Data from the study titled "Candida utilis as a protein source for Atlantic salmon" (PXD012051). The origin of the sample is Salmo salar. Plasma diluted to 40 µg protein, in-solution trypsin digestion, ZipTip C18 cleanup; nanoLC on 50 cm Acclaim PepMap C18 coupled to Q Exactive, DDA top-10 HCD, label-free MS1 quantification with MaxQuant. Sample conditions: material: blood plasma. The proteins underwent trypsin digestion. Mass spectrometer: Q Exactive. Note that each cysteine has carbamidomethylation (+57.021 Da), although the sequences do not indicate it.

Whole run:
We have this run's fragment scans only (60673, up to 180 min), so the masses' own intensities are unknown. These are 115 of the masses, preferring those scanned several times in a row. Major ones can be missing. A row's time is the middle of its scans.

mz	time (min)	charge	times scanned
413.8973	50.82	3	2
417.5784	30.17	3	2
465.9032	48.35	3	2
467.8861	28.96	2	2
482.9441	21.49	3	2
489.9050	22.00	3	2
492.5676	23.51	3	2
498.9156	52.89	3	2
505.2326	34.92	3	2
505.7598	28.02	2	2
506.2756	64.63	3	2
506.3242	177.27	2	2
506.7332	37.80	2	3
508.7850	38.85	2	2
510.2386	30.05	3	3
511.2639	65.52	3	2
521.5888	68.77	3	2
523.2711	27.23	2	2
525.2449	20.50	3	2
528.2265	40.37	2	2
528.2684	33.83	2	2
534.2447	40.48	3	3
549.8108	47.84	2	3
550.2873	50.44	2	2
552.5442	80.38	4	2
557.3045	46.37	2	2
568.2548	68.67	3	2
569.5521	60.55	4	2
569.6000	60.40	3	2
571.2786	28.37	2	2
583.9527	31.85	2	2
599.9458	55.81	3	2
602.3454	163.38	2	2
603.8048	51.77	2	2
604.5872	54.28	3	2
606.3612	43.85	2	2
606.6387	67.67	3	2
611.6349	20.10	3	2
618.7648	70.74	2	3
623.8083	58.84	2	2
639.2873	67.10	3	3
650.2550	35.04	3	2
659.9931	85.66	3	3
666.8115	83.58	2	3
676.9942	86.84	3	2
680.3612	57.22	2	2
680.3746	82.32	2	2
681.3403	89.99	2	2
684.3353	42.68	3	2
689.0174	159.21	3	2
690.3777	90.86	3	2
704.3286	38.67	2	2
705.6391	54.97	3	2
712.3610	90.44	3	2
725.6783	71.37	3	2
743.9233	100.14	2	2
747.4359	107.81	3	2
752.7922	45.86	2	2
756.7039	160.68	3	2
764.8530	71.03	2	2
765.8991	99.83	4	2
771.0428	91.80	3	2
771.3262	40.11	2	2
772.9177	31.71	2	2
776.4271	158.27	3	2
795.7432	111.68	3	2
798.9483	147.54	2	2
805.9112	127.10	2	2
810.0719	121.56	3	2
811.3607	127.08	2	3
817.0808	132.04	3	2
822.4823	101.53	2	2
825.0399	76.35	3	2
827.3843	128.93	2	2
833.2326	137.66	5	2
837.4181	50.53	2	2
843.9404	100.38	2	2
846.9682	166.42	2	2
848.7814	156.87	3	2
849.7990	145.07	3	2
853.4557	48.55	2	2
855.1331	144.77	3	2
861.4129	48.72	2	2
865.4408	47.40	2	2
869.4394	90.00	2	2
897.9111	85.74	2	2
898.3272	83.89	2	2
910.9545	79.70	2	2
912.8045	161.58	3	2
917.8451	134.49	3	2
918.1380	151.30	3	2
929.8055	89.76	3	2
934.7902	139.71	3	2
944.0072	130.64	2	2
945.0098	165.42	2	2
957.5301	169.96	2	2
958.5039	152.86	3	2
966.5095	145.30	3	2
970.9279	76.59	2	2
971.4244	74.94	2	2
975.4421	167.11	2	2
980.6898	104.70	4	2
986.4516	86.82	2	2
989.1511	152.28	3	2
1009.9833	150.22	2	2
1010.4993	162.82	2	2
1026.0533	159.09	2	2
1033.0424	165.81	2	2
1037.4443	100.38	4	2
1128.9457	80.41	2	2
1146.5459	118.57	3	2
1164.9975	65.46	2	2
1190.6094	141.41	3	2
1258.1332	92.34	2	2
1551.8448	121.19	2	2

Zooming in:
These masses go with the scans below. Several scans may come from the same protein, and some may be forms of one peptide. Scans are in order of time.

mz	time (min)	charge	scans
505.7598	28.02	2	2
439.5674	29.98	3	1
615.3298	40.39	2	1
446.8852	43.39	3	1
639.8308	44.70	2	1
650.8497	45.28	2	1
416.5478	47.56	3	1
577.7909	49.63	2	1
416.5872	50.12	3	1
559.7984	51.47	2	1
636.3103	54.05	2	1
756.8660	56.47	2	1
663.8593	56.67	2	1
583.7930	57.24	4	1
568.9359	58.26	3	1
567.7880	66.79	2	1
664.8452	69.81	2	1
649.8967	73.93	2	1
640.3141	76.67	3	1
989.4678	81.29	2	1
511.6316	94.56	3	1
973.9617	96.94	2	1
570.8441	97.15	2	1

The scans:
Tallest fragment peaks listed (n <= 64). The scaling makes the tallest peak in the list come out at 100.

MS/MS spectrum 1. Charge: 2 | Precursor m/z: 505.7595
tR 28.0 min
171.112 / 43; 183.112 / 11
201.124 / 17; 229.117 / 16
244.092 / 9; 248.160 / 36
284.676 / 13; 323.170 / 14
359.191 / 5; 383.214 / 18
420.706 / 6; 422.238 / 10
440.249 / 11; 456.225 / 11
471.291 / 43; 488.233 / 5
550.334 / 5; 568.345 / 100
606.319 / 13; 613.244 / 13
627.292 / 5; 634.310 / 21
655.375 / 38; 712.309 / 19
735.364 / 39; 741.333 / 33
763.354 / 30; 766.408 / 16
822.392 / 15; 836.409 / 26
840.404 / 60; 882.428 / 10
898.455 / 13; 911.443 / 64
Putative peptide: VAVNVEETK, carrying a sodium ion in place of a proton (+21.982 Da) at an undetermined site, 0.90
Protein: Apolipoprotein A-I isoform X1 (LOC100136573, A0A1S3NQ06)
Fragment ions:
b2	171.112
y2	248.160
y3-H2O	359.191
y7 2+	420.706
y8 2+	456.225
a6	606.319
y5	627.292
b6	634.310
a7	735.364
y6	741.333
b7	763.354
y7-H2O	822.392
y7	840.404
y8	911.443

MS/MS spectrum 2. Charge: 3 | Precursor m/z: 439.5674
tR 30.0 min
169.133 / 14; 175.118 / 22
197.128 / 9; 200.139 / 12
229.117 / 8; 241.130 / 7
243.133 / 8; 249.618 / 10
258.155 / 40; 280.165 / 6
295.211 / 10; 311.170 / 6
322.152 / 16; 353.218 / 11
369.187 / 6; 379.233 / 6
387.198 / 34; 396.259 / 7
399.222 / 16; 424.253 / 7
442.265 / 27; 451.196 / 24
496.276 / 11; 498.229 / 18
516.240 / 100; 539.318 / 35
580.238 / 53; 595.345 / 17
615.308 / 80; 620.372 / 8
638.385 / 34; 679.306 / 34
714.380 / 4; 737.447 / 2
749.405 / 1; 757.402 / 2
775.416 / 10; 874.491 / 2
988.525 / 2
Putative peptide: AKIEPVVEEM[Oxidation]R, 0.99
Protein: Apolipoprotein A-I isoform X1 (LOC100136573, A0A1S3NQ06)
Fragment ions:
y1	175.118
b2	200.139
y2-CH4SO	258.155
b3-H2O	295.211
y2	322.152
y3-CH4SO	387.198
b4-H2O	424.253
b4	442.265
y3	451.196
y4-CH4SO	516.240
b5	539.318
y4	580.238
y5-CH4SO	615.308
b6-H2O	620.372
b6	638.385
y5	679.306
y6-CH4SO	714.380
b7	737.447

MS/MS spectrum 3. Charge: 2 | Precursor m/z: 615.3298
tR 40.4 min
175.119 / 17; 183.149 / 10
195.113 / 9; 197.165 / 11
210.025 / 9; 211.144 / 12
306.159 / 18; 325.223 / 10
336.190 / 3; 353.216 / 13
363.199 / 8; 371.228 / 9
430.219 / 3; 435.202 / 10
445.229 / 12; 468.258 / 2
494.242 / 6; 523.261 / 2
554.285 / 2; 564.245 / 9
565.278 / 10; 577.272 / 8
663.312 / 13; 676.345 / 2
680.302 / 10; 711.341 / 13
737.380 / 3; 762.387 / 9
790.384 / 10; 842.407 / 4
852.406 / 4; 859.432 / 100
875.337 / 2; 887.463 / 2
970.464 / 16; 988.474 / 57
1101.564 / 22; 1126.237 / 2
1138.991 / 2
Putative peptide: KIEPVVEEMR, 0.99
Protein: Apolipoprotein A-I isoform X1 (LOC100136573, A0A1S3NQ06)
Fragment ions:
y1	175.119
y2	306.159
b3-H2O	353.216
b3	371.228
y7 2+	430.219
y3	435.202
internal PVVEE	554.285
y4	564.245
y5	663.312
y6	762.387
y7-NH3	842.407
y7	859.432
y8-H2O	970.464
y8	988.474
y9	1101.564

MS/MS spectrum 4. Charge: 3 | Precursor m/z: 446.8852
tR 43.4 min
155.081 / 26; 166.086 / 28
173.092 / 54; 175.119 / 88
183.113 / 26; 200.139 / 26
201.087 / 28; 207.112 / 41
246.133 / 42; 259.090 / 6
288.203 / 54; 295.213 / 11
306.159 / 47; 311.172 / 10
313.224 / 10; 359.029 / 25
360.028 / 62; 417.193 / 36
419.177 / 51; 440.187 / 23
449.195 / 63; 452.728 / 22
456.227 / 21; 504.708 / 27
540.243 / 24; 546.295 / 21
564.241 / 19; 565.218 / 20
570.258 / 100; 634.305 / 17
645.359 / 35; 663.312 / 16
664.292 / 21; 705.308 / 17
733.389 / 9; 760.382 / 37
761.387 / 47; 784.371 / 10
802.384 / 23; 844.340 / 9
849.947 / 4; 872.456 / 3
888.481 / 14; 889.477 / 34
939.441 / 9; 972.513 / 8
Compared with scan 3, this peptide measures about 108.99 Da heavier. Recurring here: that scan's y1, y2, y4 and y5.
Putative peptide: AKIEPVVEEMR plus a calcium ion in place of two protons (+37.947 Da), site not determined, 0.90
Protein: Apolipoprotein A-I isoform X1 (LOC100136573, A0A1S3NQ06)
Fragment ions:
y1	175.119
b2-NH3	183.113
b2	200.139
b3-H2O	295.213
y2	306.159
b3	313.224
y3-H2O	417.193
b8 2+	452.728
y8-H2O 2+	504.708
y4	564.241
y9 2+	570.258
y10 2+	634.305
y5	663.312

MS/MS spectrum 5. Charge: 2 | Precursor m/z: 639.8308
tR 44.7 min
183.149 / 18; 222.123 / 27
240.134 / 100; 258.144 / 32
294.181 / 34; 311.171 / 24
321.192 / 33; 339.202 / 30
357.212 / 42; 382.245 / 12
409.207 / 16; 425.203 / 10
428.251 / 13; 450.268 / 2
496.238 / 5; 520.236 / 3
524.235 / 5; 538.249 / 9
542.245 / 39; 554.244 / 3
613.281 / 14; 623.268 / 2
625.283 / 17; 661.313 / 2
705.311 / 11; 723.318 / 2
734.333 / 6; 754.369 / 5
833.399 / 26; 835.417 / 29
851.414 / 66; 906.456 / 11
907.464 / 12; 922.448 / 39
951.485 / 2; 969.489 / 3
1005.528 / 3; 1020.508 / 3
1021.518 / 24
Putative peptide: EKVAP[Oxidation]LSEDFK, 0.60
Protein: Apolipoprotein A-I isoform X1 (LOC100136573, A0A1S3NQ06), if the peptide is right
Fragment ions:
b2-H2O	240.134
b2	258.144
y2	294.181
b3-H2O	339.202
b3	357.212
y3	409.207
b4	428.251
y4-H2O	520.236
y4	538.249
y5	625.283
internal P[Oxidation]LSEDF	705.311
y7-H2O	833.399
y7	851.414
y8	922.448
y9	1021.518

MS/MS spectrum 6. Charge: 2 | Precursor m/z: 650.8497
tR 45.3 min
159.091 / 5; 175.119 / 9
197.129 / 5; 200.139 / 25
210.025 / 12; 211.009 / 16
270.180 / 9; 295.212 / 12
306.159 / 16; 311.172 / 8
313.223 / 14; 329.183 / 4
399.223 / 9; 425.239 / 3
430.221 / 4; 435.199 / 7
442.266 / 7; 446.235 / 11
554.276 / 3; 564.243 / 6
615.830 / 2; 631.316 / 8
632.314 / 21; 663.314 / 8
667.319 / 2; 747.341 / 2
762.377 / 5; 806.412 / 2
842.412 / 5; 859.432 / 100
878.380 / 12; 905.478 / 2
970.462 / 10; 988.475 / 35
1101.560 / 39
Against scan 2, the neutral mass is about 16.00 Da lighter. Shared peaks include scan 2's b2, b4 and y1. Shifted by that mass: that scan's y2 to 306.159, y3 to 435.199, y4 to 564.243, y5 to 663.314.
Putative peptide: AKIEPVVEEMR, 0.99
Protein: Apolipoprotein A-I isoform X1 (LOC100136573, A0A1S3NQ06)
Fragment ions:
y1	175.119
internal PV	197.129
b2	200.139
b3-H2O	295.212
y2	306.159
b3	313.223
b4-NH3	425.239
y7 2+	430.221
y3	435.199
b4	442.266
y4	564.243
y5	663.314
y6	762.377
y7-NH3	842.412
y7	859.432
y8-H2O	970.462
y8	988.475
y9	1101.560

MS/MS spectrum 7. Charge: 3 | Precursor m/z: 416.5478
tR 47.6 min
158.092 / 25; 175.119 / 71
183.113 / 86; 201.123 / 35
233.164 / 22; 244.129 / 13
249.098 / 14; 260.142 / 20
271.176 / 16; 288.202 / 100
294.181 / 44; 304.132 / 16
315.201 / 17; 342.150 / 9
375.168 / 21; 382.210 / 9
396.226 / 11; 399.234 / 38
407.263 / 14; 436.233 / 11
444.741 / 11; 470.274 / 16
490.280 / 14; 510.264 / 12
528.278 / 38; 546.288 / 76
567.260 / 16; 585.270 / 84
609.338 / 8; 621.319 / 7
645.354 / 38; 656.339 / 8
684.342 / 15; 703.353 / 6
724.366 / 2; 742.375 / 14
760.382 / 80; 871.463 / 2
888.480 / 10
Putative peptide: EVMKDVEELR, 0.99
Protein: Apolipoprotein A-I isoform X1 (LOC100136573, A0A1S3NQ06)
Fragment ions:
y1-NH3	158.092
y1	175.119
a2	201.123
internal KD	244.129
internal MK	260.142
y2-NH3	271.176
y2	288.202
b3-H2O	342.150
internal MKD	375.168
y3-H2O	399.234
y7-NH3 2+	436.233
y7 2+	444.741
y8 2+	510.264
y4-H2O	528.278
y4	546.288
b5-H2O	585.270
y5	645.354
b6-H2O	684.342
y6-H2O	742.375
y6	760.382
y7	888.480

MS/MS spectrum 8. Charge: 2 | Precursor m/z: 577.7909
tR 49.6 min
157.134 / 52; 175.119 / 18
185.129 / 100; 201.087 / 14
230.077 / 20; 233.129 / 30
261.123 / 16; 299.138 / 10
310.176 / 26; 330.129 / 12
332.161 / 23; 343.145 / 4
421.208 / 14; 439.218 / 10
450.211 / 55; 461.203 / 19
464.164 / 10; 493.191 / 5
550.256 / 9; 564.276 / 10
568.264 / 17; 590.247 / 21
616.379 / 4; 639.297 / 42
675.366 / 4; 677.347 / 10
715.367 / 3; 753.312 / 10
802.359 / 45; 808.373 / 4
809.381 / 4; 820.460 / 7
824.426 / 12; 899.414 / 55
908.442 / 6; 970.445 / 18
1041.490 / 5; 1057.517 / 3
Putative peptide: LAAPYAEEYK, 0.99
Protein: Apolipoprotein A-I isoform X1 (LOC100136573, A0A1S3NQ06)
Fragment ions:
a2	157.134
b2	185.129
internal AE	201.087
internal PY-CO	233.129
internal PY	261.123
y2	310.176
internal AEE	330.129
internal APY	332.161
y3-H2O	421.208
y3	439.218
y7 2+	450.211
internal PYAE	461.203
internal YAEE	493.191
y4-H2O	550.256
y4	568.264
internal PYAEE	590.247
y5	639.297
internal PYAEEY	753.312
y6	802.359
y7	899.414
y8	970.445
y9	1041.490

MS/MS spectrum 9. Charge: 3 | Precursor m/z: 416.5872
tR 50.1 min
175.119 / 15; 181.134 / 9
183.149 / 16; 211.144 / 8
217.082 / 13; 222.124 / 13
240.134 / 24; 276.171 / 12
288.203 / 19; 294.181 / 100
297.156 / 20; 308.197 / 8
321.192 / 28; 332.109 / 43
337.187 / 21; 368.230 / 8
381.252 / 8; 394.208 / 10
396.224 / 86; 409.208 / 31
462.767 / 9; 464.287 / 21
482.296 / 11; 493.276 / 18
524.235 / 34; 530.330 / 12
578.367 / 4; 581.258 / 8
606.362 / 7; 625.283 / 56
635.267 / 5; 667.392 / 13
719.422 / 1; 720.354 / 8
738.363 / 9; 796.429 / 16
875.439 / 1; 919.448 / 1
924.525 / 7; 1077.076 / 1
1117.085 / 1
Putative peptide: PLIKEHIELR, 0.99
Protein: Apolipoprotein A-I isoform X1 (LOC100136573, A0A1S3NQ06)
Fragment ions:
y1	175.119
a2	183.149
b2	211.144
y2	288.203
y7 2+	462.767
y4	530.330
y5	667.392
y6	796.429
y7	924.525

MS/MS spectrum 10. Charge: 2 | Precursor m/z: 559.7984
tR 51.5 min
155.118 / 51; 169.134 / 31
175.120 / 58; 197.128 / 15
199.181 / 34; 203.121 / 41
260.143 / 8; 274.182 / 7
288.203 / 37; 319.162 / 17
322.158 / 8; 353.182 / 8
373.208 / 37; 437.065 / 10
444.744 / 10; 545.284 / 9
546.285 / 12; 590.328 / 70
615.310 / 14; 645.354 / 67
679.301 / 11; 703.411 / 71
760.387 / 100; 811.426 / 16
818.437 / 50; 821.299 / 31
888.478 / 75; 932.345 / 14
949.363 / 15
Against scan 7, this peptide measures about 129.04 Da lighter. The peaks in common include scan 7's y1, y2, y4, y5, y6, y7 and y7 2+.
Putative peptide: VMKDVEELR, 0.99
Protein: Apolipoprotein A-I isoform X1 (LOC100136573, A0A1S3NQ06)
Fragment ions:
y1	175.120
a2	203.121
internal MK	260.143
y2	288.203
y7 2+	444.744
y4	546.285
y5	645.354
y6	760.387
y7	888.478

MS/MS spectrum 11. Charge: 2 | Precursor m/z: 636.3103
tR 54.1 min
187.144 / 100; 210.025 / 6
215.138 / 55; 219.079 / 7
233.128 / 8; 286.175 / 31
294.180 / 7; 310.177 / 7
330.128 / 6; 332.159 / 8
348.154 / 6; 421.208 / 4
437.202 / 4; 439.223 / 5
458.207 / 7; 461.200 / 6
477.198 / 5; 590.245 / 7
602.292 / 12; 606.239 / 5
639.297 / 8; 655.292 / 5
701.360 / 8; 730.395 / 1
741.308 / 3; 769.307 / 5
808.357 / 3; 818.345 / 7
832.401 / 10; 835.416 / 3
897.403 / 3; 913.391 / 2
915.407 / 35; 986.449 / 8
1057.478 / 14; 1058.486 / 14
Putative peptide: TLAAP[Oxidation]YAEEYK, 0.55
Protein: Apolipoprotein A-I isoform X1 (LOC100136573, A0A1S3NQ06), if the peptide is right
Fragment ions:
a2	187.144
b2	215.138
b3	286.175
y2	310.177
internal AEE	330.128
internal AP[Oxidation]Y	348.154
y3-H2O	421.208
y7 2+	458.207
internal P[Oxidation]YAE	477.198
internal P[Oxidation]YAEE	606.239
y5	639.297
internal P[Oxidation]YAEEY	769.307
y7-H2O	897.403
y7	915.407
y8	986.449
y9	1057.478
y9 iso1	1058.486

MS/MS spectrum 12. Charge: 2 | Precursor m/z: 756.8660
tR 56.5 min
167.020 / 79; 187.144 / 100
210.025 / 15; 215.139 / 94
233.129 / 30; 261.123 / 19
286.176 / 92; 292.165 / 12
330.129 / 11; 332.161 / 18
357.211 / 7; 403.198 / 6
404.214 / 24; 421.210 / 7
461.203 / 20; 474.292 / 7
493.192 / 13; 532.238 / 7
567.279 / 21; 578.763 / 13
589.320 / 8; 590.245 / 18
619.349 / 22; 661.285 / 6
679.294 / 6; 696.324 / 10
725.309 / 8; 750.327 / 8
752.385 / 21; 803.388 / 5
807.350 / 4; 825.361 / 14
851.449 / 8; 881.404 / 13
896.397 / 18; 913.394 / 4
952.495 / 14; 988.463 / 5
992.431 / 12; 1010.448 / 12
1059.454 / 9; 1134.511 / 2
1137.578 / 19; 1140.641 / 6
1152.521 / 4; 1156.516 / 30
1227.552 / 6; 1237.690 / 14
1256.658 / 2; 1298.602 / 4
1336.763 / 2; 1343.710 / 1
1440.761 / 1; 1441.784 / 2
Putative peptide: TLAAPYAEEYKEQ, 0.99
Protein: Apolipoprotein A-I isoform X1 (LOC100136573, A0A1S3NQ06)
Fragment ions:
a2	187.144
b2	215.139
internal PY-CO	233.129
internal PY	261.123
b3	286.176
internal YK	292.165
internal AEE	330.129
internal APY	332.161
b4	357.211
internal AAPY	403.198
y3	404.214
internal EYK	421.210
internal PYAE	461.203
internal YAEE	493.192
y4	567.279
y9 2+	578.763
internal PYAEE	590.245
y5-NH3	679.294
y5	696.324
y6-H2O	807.350
y6	825.361
y7	896.397
y8	1059.454
y9	1156.516
y10	1227.552
y11	1298.602

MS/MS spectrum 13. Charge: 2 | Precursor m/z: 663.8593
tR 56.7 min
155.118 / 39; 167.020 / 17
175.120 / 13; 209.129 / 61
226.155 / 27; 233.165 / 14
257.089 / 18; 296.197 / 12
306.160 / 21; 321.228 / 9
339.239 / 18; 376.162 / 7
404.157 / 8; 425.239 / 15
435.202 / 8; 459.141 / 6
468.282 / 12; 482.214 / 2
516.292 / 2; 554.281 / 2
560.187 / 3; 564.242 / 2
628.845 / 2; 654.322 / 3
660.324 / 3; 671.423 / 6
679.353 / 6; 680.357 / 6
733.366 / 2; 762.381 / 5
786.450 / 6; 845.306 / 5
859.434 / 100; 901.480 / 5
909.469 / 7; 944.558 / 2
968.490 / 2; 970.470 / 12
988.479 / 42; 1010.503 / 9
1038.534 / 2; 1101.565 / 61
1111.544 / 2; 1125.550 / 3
Relative to scan 6, the neutral mass is about 26.02 Da heavier. The peaks in common include scan 6's y1, y2, y3, y4, y6, y7, y8 and y9. Shifted by that mass: scan 6's b2 to 226.155, b3 to 339.239, b4 to 468.282.
Putative peptide: [Delta:H(2)C(2)]-AKIEPVVEEMR, 0.80
Protein: Apolipoprotein A-I isoform X1 (LOC100136573, A0A1S3NQ06), if the peptide is right
Fragment ions:
y1	175.120
b2-NH3	209.129
b2	226.155
internal PVV	296.197
y2	306.160
b3-H2O	321.228
b3	339.239
internal EPVV	425.239
y3	435.202
b4	468.282
internal PVVEE	554.281
y4	564.242
y6	762.381
y7	859.434
y8-H2O	970.470
y8	988.479
y9	1101.565

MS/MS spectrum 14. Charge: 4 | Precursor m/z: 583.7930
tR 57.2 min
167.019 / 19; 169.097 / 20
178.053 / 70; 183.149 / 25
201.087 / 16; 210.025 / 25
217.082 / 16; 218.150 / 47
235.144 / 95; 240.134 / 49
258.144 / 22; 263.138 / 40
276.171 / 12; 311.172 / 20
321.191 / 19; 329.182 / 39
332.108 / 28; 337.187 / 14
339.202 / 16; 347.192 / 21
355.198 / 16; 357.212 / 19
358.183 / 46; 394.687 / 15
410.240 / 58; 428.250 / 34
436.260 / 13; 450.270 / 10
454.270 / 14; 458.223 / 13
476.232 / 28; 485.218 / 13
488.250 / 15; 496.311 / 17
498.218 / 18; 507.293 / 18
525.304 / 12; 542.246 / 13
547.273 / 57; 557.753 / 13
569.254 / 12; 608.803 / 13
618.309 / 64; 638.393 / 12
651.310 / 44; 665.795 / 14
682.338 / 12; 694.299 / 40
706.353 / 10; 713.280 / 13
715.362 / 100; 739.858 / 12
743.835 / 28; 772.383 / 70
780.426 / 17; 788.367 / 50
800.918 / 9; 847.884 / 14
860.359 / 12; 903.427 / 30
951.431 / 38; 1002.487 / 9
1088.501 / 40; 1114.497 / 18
Putative peptide: EKVAPLSEDFKGQMGPAAEEAK, 0.99
Protein: Apolipoprotein A-I isoform X1 (LOC100136573, A0A1S3NQ06)
Fragment ions:
internal AP	169.097
internal AE	201.087
internal SE	217.082
y2	218.150
b2-H2O	240.134
b2	258.144
internal FK	276.171
y3-H2O	329.182
internal SED	332.108
b3-H2O	339.202
y3	347.192
b3	357.212
y7 2+	358.183
b4-H2O	410.240
b4	428.250
y4-H2O	458.223
y4	476.232
internal PAAEE	498.218
b5-H2O	507.293
b5	525.304
internal PLSED	542.246
y5	547.273
internal PAAEEA	569.254
y12 2+	608.803
y6	618.309
b6	638.393
y13 2+	682.338
y7	715.362
y14 2+	739.858
y8	772.383
y16 2+	847.884
y9	903.427
y11	1088.501

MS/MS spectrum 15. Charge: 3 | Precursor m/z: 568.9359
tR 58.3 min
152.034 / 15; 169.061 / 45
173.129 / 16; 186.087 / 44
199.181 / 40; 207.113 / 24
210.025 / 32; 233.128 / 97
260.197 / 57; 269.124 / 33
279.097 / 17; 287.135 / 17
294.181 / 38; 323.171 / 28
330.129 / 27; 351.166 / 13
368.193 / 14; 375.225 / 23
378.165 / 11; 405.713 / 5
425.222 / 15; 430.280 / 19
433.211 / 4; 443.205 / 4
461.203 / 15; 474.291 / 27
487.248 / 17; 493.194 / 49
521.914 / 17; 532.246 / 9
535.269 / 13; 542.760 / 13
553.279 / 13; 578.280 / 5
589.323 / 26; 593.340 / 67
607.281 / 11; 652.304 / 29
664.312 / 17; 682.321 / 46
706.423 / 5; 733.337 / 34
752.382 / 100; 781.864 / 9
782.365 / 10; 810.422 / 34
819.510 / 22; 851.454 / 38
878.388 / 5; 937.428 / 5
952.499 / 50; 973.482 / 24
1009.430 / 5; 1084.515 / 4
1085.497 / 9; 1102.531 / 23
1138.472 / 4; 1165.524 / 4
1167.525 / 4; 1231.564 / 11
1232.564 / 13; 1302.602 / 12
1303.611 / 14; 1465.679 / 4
Putative peptide: AAPYAEEYKEQMFK, 0.99
Protein: Apolipoprotein A-I isoform X1 (LOC100136573, A0A1S3NQ06)
Fragment ions:
y2	294.181
internal AEE	330.129
y6 2+	405.713
y3	425.222
internal PYAE	461.203
y7 2+	487.248
internal YAEE	493.194
y4-H2O	535.269
y8-H2O 2+	542.760
y4	553.279
y9-H2O 2+	607.281
y5-H2O	664.312
y5	682.321
y11 2+	733.337
y12 2+	781.864
y12 2+ iso1	782.365
y6	810.422
y7	973.482
y8-H2O	1084.515
y8-NH3	1085.497
y8	1102.531
y9	1231.564
y9 iso1	1232.564
y10	1302.602
y10 iso1	1303.611
y11	1465.679

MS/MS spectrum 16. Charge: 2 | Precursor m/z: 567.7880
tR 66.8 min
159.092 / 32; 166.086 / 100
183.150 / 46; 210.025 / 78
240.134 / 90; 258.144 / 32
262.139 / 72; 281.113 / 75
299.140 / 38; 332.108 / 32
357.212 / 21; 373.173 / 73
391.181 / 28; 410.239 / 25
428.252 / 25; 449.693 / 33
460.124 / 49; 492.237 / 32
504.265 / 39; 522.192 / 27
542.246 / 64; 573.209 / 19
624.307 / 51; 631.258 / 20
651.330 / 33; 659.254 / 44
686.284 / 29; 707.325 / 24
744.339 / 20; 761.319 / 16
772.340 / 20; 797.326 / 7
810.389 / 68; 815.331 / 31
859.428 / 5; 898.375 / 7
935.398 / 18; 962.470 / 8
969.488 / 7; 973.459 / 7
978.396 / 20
Compared with scan 14, the neutral mass is about 1197.58 Da lighter. The peaks in common include scan 14's b2, b3 and b4.
Putative peptide: EKVAPLSEDF, 0.99
Protein: Apolipoprotein A-I isoform X1 (LOC100136573, A0A1S3NQ06)
Fragment ions:
y1	166.086
b2-H2O	240.134
b2	258.144
y2	281.113
internal SED	332.108
b3	357.212
b4-H2O	410.239
b4	428.252
internal PLSED	542.246
y6	707.325
b9	969.488

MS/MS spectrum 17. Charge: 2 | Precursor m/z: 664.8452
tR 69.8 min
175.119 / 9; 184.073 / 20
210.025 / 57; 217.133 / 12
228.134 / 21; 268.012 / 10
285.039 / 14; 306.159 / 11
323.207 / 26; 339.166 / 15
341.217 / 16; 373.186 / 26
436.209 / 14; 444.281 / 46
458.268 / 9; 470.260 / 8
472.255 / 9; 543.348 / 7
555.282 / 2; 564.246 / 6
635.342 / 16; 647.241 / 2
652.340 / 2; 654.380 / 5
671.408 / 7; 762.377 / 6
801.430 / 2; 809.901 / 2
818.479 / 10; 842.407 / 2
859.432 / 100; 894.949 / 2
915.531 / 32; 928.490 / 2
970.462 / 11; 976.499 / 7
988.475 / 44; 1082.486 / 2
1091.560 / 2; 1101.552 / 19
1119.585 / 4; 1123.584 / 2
Against scan 6, the neutral mass is about 27.99 Da heavier. Shared peaks include that scan's y1, y2, y4, y6, y7, y8 and y9. Shifted by that mass: that scan's b2 to 228.134, b3 to 341.217, b4 to 470.260.
Putative peptide: [Formyl]-AKIEPVVEEMR, 0.70; else AK[Formyl]IEPVVEEMR, 0.15
The fragments leave the site open.
Protein: Apolipoprotein A-I isoform X1 (LOC100136573, A0A1S3NQ06)
Fragment ions under the best match:
y1	175.119
b2	228.134
y2	306.159
b3-H2O	323.207
b3	341.217
b4	470.260
y4	564.246
y6	762.377
y7-NH3	842.407
y7	859.432
y8-H2O	970.462
y8	988.475
y9	1101.552

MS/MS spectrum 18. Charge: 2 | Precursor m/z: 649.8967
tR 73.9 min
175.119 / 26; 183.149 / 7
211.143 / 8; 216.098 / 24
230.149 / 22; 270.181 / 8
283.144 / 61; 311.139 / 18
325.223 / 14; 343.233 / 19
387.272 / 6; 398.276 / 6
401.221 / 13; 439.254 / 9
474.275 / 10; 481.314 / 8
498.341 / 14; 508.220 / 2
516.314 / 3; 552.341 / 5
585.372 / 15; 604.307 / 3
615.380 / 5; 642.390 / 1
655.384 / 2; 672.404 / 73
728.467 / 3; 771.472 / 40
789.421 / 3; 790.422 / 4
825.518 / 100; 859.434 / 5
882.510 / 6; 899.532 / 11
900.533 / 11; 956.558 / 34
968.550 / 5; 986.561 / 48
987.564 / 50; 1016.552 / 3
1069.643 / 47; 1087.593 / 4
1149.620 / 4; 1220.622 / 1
Putative peptide: TKLMPIVEIVR, 0.99
Protein: Apolipoprotein A-I isoform X1 (LOC100136573, A0A1S3NQ06)
Fragment ions:
y1	175.119
b2	230.149
b3-H2O	325.223
b3	343.233
y3	387.272
internal PIVE	439.254
b4	474.275
y4	516.314
internal PIVEI	552.341
y5	615.380
y6	728.467
y7	825.518
y8	956.558
y9	1069.643
Probable second peptide in the scan: FYSQVSSPLLR/2 at m/z 648.85, with b2 311.139, y4 498.341, y5 585.372, y6 672.404, y7 771.472, y8 899.532, y9 986.561, y10 1149.620

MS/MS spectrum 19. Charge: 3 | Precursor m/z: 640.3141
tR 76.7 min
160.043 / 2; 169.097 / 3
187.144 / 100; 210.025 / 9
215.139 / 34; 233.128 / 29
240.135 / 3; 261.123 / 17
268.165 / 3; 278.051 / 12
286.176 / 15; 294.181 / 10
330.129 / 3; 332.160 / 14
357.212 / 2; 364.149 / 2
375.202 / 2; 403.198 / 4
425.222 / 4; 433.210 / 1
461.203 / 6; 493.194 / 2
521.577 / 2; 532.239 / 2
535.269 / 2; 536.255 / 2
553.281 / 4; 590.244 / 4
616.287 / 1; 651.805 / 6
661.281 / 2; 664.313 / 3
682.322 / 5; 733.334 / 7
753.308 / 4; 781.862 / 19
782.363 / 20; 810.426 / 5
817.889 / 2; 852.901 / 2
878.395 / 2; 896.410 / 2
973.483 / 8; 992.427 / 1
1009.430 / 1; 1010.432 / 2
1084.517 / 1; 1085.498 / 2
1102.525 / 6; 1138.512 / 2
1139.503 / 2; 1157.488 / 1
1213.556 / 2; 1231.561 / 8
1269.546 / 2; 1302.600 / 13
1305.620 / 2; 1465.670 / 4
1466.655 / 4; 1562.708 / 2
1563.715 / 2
Compared with scan 15, this peptide measures about 214.13 Da heavier. Recurring here: that scan's y6, y7, y8, y9, y10, y11, y11 2+ and y12 2+.
Putative peptide: TLAAPYAEEYKEQMFK, 0.99
Protein: Apolipoprotein A-I isoform X1 (LOC100136573, A0A1S3NQ06)
Fragment ions:
internal AP	169.097
a2	187.144
b2	215.139
internal PY-CO	233.128
internal AAP	240.135
internal PY	261.123
b3-H2O	268.165
b3	286.176
y2	294.181
internal AEE	330.129
internal APY	332.160
b4	357.212
internal YAE	364.149
internal AAPY	403.198
y3	425.222
internal PYAE	461.203
internal YAEE	493.194
y4-H2O	535.269
y4-NH3	536.255
y4	553.281
internal PYAEE	590.244
y9 2+	616.287
y10 2+	651.805
y5-H2O	664.313
y5	682.322
y11 2+	733.334
internal PYAEEY	753.308
y12 2+	781.862
y12 2+ iso1	782.363
y6	810.426
y14 2+	852.901
b15-NH3 2+	878.395
y7	973.483
y8-H2O	1084.517
y8-NH3	1085.498
y8	1102.525
y9-H2O	1213.556
y9	1231.561
y10	1302.600
y11	1465.670
y12	1562.708
y12 iso1	1563.715

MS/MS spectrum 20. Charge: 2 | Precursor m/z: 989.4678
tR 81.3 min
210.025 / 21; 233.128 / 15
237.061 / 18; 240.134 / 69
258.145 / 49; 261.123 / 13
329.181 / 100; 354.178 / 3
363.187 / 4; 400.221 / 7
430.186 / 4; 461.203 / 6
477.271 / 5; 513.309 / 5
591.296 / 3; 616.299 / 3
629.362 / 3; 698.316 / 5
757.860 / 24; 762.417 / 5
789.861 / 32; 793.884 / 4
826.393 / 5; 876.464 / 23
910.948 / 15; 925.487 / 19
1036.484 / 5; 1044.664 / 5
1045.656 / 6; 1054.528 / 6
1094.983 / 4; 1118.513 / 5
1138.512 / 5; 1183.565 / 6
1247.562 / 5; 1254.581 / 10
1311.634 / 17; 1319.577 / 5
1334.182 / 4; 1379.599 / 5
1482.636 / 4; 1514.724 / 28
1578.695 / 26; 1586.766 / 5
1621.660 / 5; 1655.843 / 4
Putative peptide: [Carbamyl]-TLAAPYAEEYKEQM[Oxidation]FK, 0.40
Protein: Apolipoprotein A-I isoform X1 (LOC100136573, A0A1S3NQ06), if the peptide is right
Fragment ions:
internal PY-CO	233.128
b2-H2O	240.134
b2	258.145
internal PY	261.123
b3	329.181
b4	400.221
internal PYAE	461.203
y5	698.316
y12-CH4SO 2+	757.860
y6-CH4SO	762.417
y12 2+	789.861
y8	1118.513
y9-CH4SO	1183.565
y9	1247.562
y12-CH4SO	1514.724
y12	1578.695

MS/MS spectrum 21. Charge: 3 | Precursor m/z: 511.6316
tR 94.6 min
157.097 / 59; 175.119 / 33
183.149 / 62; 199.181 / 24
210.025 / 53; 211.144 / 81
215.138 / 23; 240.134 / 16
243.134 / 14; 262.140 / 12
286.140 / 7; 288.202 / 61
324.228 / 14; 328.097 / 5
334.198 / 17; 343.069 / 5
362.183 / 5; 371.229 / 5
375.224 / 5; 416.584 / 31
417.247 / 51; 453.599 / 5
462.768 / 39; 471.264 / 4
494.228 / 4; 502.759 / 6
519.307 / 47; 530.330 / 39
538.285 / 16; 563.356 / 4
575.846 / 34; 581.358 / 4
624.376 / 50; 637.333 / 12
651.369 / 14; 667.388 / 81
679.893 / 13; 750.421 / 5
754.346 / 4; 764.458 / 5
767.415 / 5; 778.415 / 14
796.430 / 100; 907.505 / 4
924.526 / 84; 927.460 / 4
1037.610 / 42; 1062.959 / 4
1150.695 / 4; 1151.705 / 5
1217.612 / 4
Relative to scan 9, this peptide measures about 285.13 Da heavier. The peaks in common include that scan's y1, y2, y4, y5, y6, y7 and y7 2+.
Putative peptide: [Carbamyl]-LEPLIKEHIELR, 0.85
Protein: Apolipoprotein A-I isoform X1 (LOC100136573, A0A1S3NQ06)
Fragment ions:
b1	157.097
y1	175.119
internal PL-CO	183.149
internal PL	211.144
internal IE-CO	215.138
internal IE	243.134
b2	286.140
y2	288.202
internal PLI	324.228
y5 2+	334.198
internal IKE	371.229
y10 3+	416.584
y3	417.247
y7 2+	462.768
y8 2+	519.307
y4	530.330
y9 2+	575.846
y10 2+	624.376
y5	667.388
b11 2+	679.893
y6-H2O	778.415
y6	796.430
y7-NH3	907.505
y7	924.526
y8	1037.610
y9	1150.695
y9 iso1	1151.705

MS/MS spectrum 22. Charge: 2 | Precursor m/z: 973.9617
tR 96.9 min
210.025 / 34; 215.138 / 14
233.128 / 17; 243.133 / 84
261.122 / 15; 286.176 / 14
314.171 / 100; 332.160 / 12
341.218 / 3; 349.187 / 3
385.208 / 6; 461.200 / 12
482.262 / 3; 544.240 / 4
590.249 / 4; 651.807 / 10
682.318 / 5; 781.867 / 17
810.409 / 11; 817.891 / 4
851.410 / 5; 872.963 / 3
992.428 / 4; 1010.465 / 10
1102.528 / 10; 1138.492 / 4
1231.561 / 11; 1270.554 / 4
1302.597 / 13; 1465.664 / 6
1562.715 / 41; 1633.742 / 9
Relative to scan 19, this peptide measures about 27.99 Da heavier. The peaks in common include that scan's y6, y8, y9, y10, y10 2+, y11, y12 and y12 2+. Shifted by that mass: scan 19's b2 to 243.133, b3 to 314.171, b4 to 385.208.
Putative peptide: [Formyl]-TLAAPYAEEYKEQMFK, 0.80
Protein: Apolipoprotein A-I isoform X1 (LOC100136573, A0A1S3NQ06), if the peptide is right
Fragment ions:
a2	215.138
internal PY-CO	233.128
b2	243.133
internal PY	261.122
a3	286.176
b3	314.171
internal APY	332.160
b4	385.208
internal PYAE	461.200
b5	482.262
y10 2+	651.807
y5	682.318
y12 2+	781.867
y6	810.409
y8	1102.528
y9	1231.561
y10	1302.597
y11	1465.664
y12	1562.715
y13	1633.742

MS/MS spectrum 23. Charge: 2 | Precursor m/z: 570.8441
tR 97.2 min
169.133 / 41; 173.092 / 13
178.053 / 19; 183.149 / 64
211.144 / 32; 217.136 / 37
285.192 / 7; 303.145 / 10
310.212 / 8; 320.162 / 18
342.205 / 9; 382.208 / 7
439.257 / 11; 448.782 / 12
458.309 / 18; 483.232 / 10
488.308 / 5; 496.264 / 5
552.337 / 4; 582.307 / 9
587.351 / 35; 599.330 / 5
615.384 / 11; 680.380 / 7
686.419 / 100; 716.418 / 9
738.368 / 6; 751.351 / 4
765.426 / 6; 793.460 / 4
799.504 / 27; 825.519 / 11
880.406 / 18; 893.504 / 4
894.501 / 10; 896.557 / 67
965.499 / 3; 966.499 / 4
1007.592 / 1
Putative peptide: LMPIVEIVRA, 0.99
Protein: Apolipoprotein A-I isoform X1 (LOC100136573, A0A1S3NQ06)
Fragment ions:
internal PI-CO	183.149
internal PI	211.144
a2	217.136
internal PIV	310.212
internal IVE	342.205
internal PIVE	439.257
y8 2+	448.782
y4	458.309
internal PIVEI	552.337
y5	587.351
y6	686.419
y7	799.504
y8	896.557

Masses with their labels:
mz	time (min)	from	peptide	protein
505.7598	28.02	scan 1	VAVNVEETK and a sodium ion in place of a proton (+21.982 Da), position not fixed by the fragments	Apolipoprotein A-I isoform X1 (A0A1S3NQ06)
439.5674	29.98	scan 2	AKIEPVVEEM[Oxidation]R	Apolipoprotein A-I isoform X1 (A0A1S3NQ06)
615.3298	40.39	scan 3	KIEPVVEEMR	Apolipoprotein A-I isoform X1 (A0A1S3NQ06)
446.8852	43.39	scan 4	AKIEPVVEEMR with a calcium ion in place of two protons (+37.947 Da); the site is not settled	Apolipoprotein A-I isoform X1 (A0A1S3NQ06)
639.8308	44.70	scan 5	EKVAP[Oxidation]LSEDFK (uncertain)	Apolipoprotein A-I isoform X1 (A0A1S3NQ06), if the peptide is right
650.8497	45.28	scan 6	AKIEPVVEEMR	Apolipoprotein A-I isoform X1 (A0A1S3NQ06)
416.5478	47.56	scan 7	EVMKDVEELR	Apolipoprotein A-I isoform X1 (A0A1S3NQ06)
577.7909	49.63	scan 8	LAAPYAEEYK	Apolipoprotein A-I isoform X1 (A0A1S3NQ06)
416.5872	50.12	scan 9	PLIKEHIELR	Apolipoprotein A-I isoform X1 (A0A1S3NQ06)
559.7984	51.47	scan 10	VMKDVEELR	Apolipoprotein A-I isoform X1 (A0A1S3NQ06)
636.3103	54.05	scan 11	TLAAP[Oxidation]YAEEYK (uncertain)	Apolipoprotein A-I isoform X1 (A0A1S3NQ06), if the peptide is right
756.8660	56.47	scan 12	TLAAPYAEEYKEQ	Apolipoprotein A-I isoform X1 (A0A1S3NQ06)
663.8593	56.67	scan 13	[Delta:H(2)C(2)]-AKIEPVVEEMR (uncertain)	Apolipoprotein A-I isoform X1 (A0A1S3NQ06), if the peptide is right
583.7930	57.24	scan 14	EKVAPLSEDFKGQMGPAAEEAK	Apolipoprotein A-I isoform X1 (A0A1S3NQ06)
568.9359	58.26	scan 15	AAPYAEEYKEQMFK	Apolipoprotein A-I isoform X1 (A0A1S3NQ06)
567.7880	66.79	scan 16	EKVAPLSEDF	Apolipoprotein A-I isoform X1 (A0A1S3NQ06)
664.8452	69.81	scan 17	[Formyl]-AKIEPVVEEMR (site uncertain)	Apolipoprotein A-I isoform X1 (A0A1S3NQ06)
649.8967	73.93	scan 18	TKLMPIVEIVR	Apolipoprotein A-I isoform X1 (A0A1S3NQ06)
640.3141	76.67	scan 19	TLAAPYAEEYKEQMFK	Apolipoprotein A-I isoform X1 (A0A1S3NQ06)
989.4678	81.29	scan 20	[Carbamyl]-TLAAPYAEEYKEQM[Oxidation]FK (only a guess)	Apolipoprotein A-I isoform X1 (A0A1S3NQ06), if the peptide is right
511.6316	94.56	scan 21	[Carbamyl]-LEPLIKEHIELR	Apolipoprotein A-I isoform X1 (A0A1S3NQ06)
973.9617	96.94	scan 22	[Formyl]-TLAAPYAEEYKEQMFK (uncertain)	Apolipoprotein A-I isoform X1 (A0A1S3NQ06), if the peptide is right
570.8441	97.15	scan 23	LMPIVEIVRA	Apolipoprotein A-I isoform X1 (A0A1S3NQ06)

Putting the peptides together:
- Scans 1, 2, 3, 4, 6, 7, 8, 9, 10, 12, 14, 15, 16, 17, 18, 19, 21 and 23: 15 peptides of Apolipoprotein A-I isoform X1 (LOC100136573, A0A1S3NQ06). These scans cover residues 105-114, 139-150, 159-169, 172-192, 203-218 and 225-246 of its 262 residues. Scans 5, 11, 13, 20 and 22 may belong here too.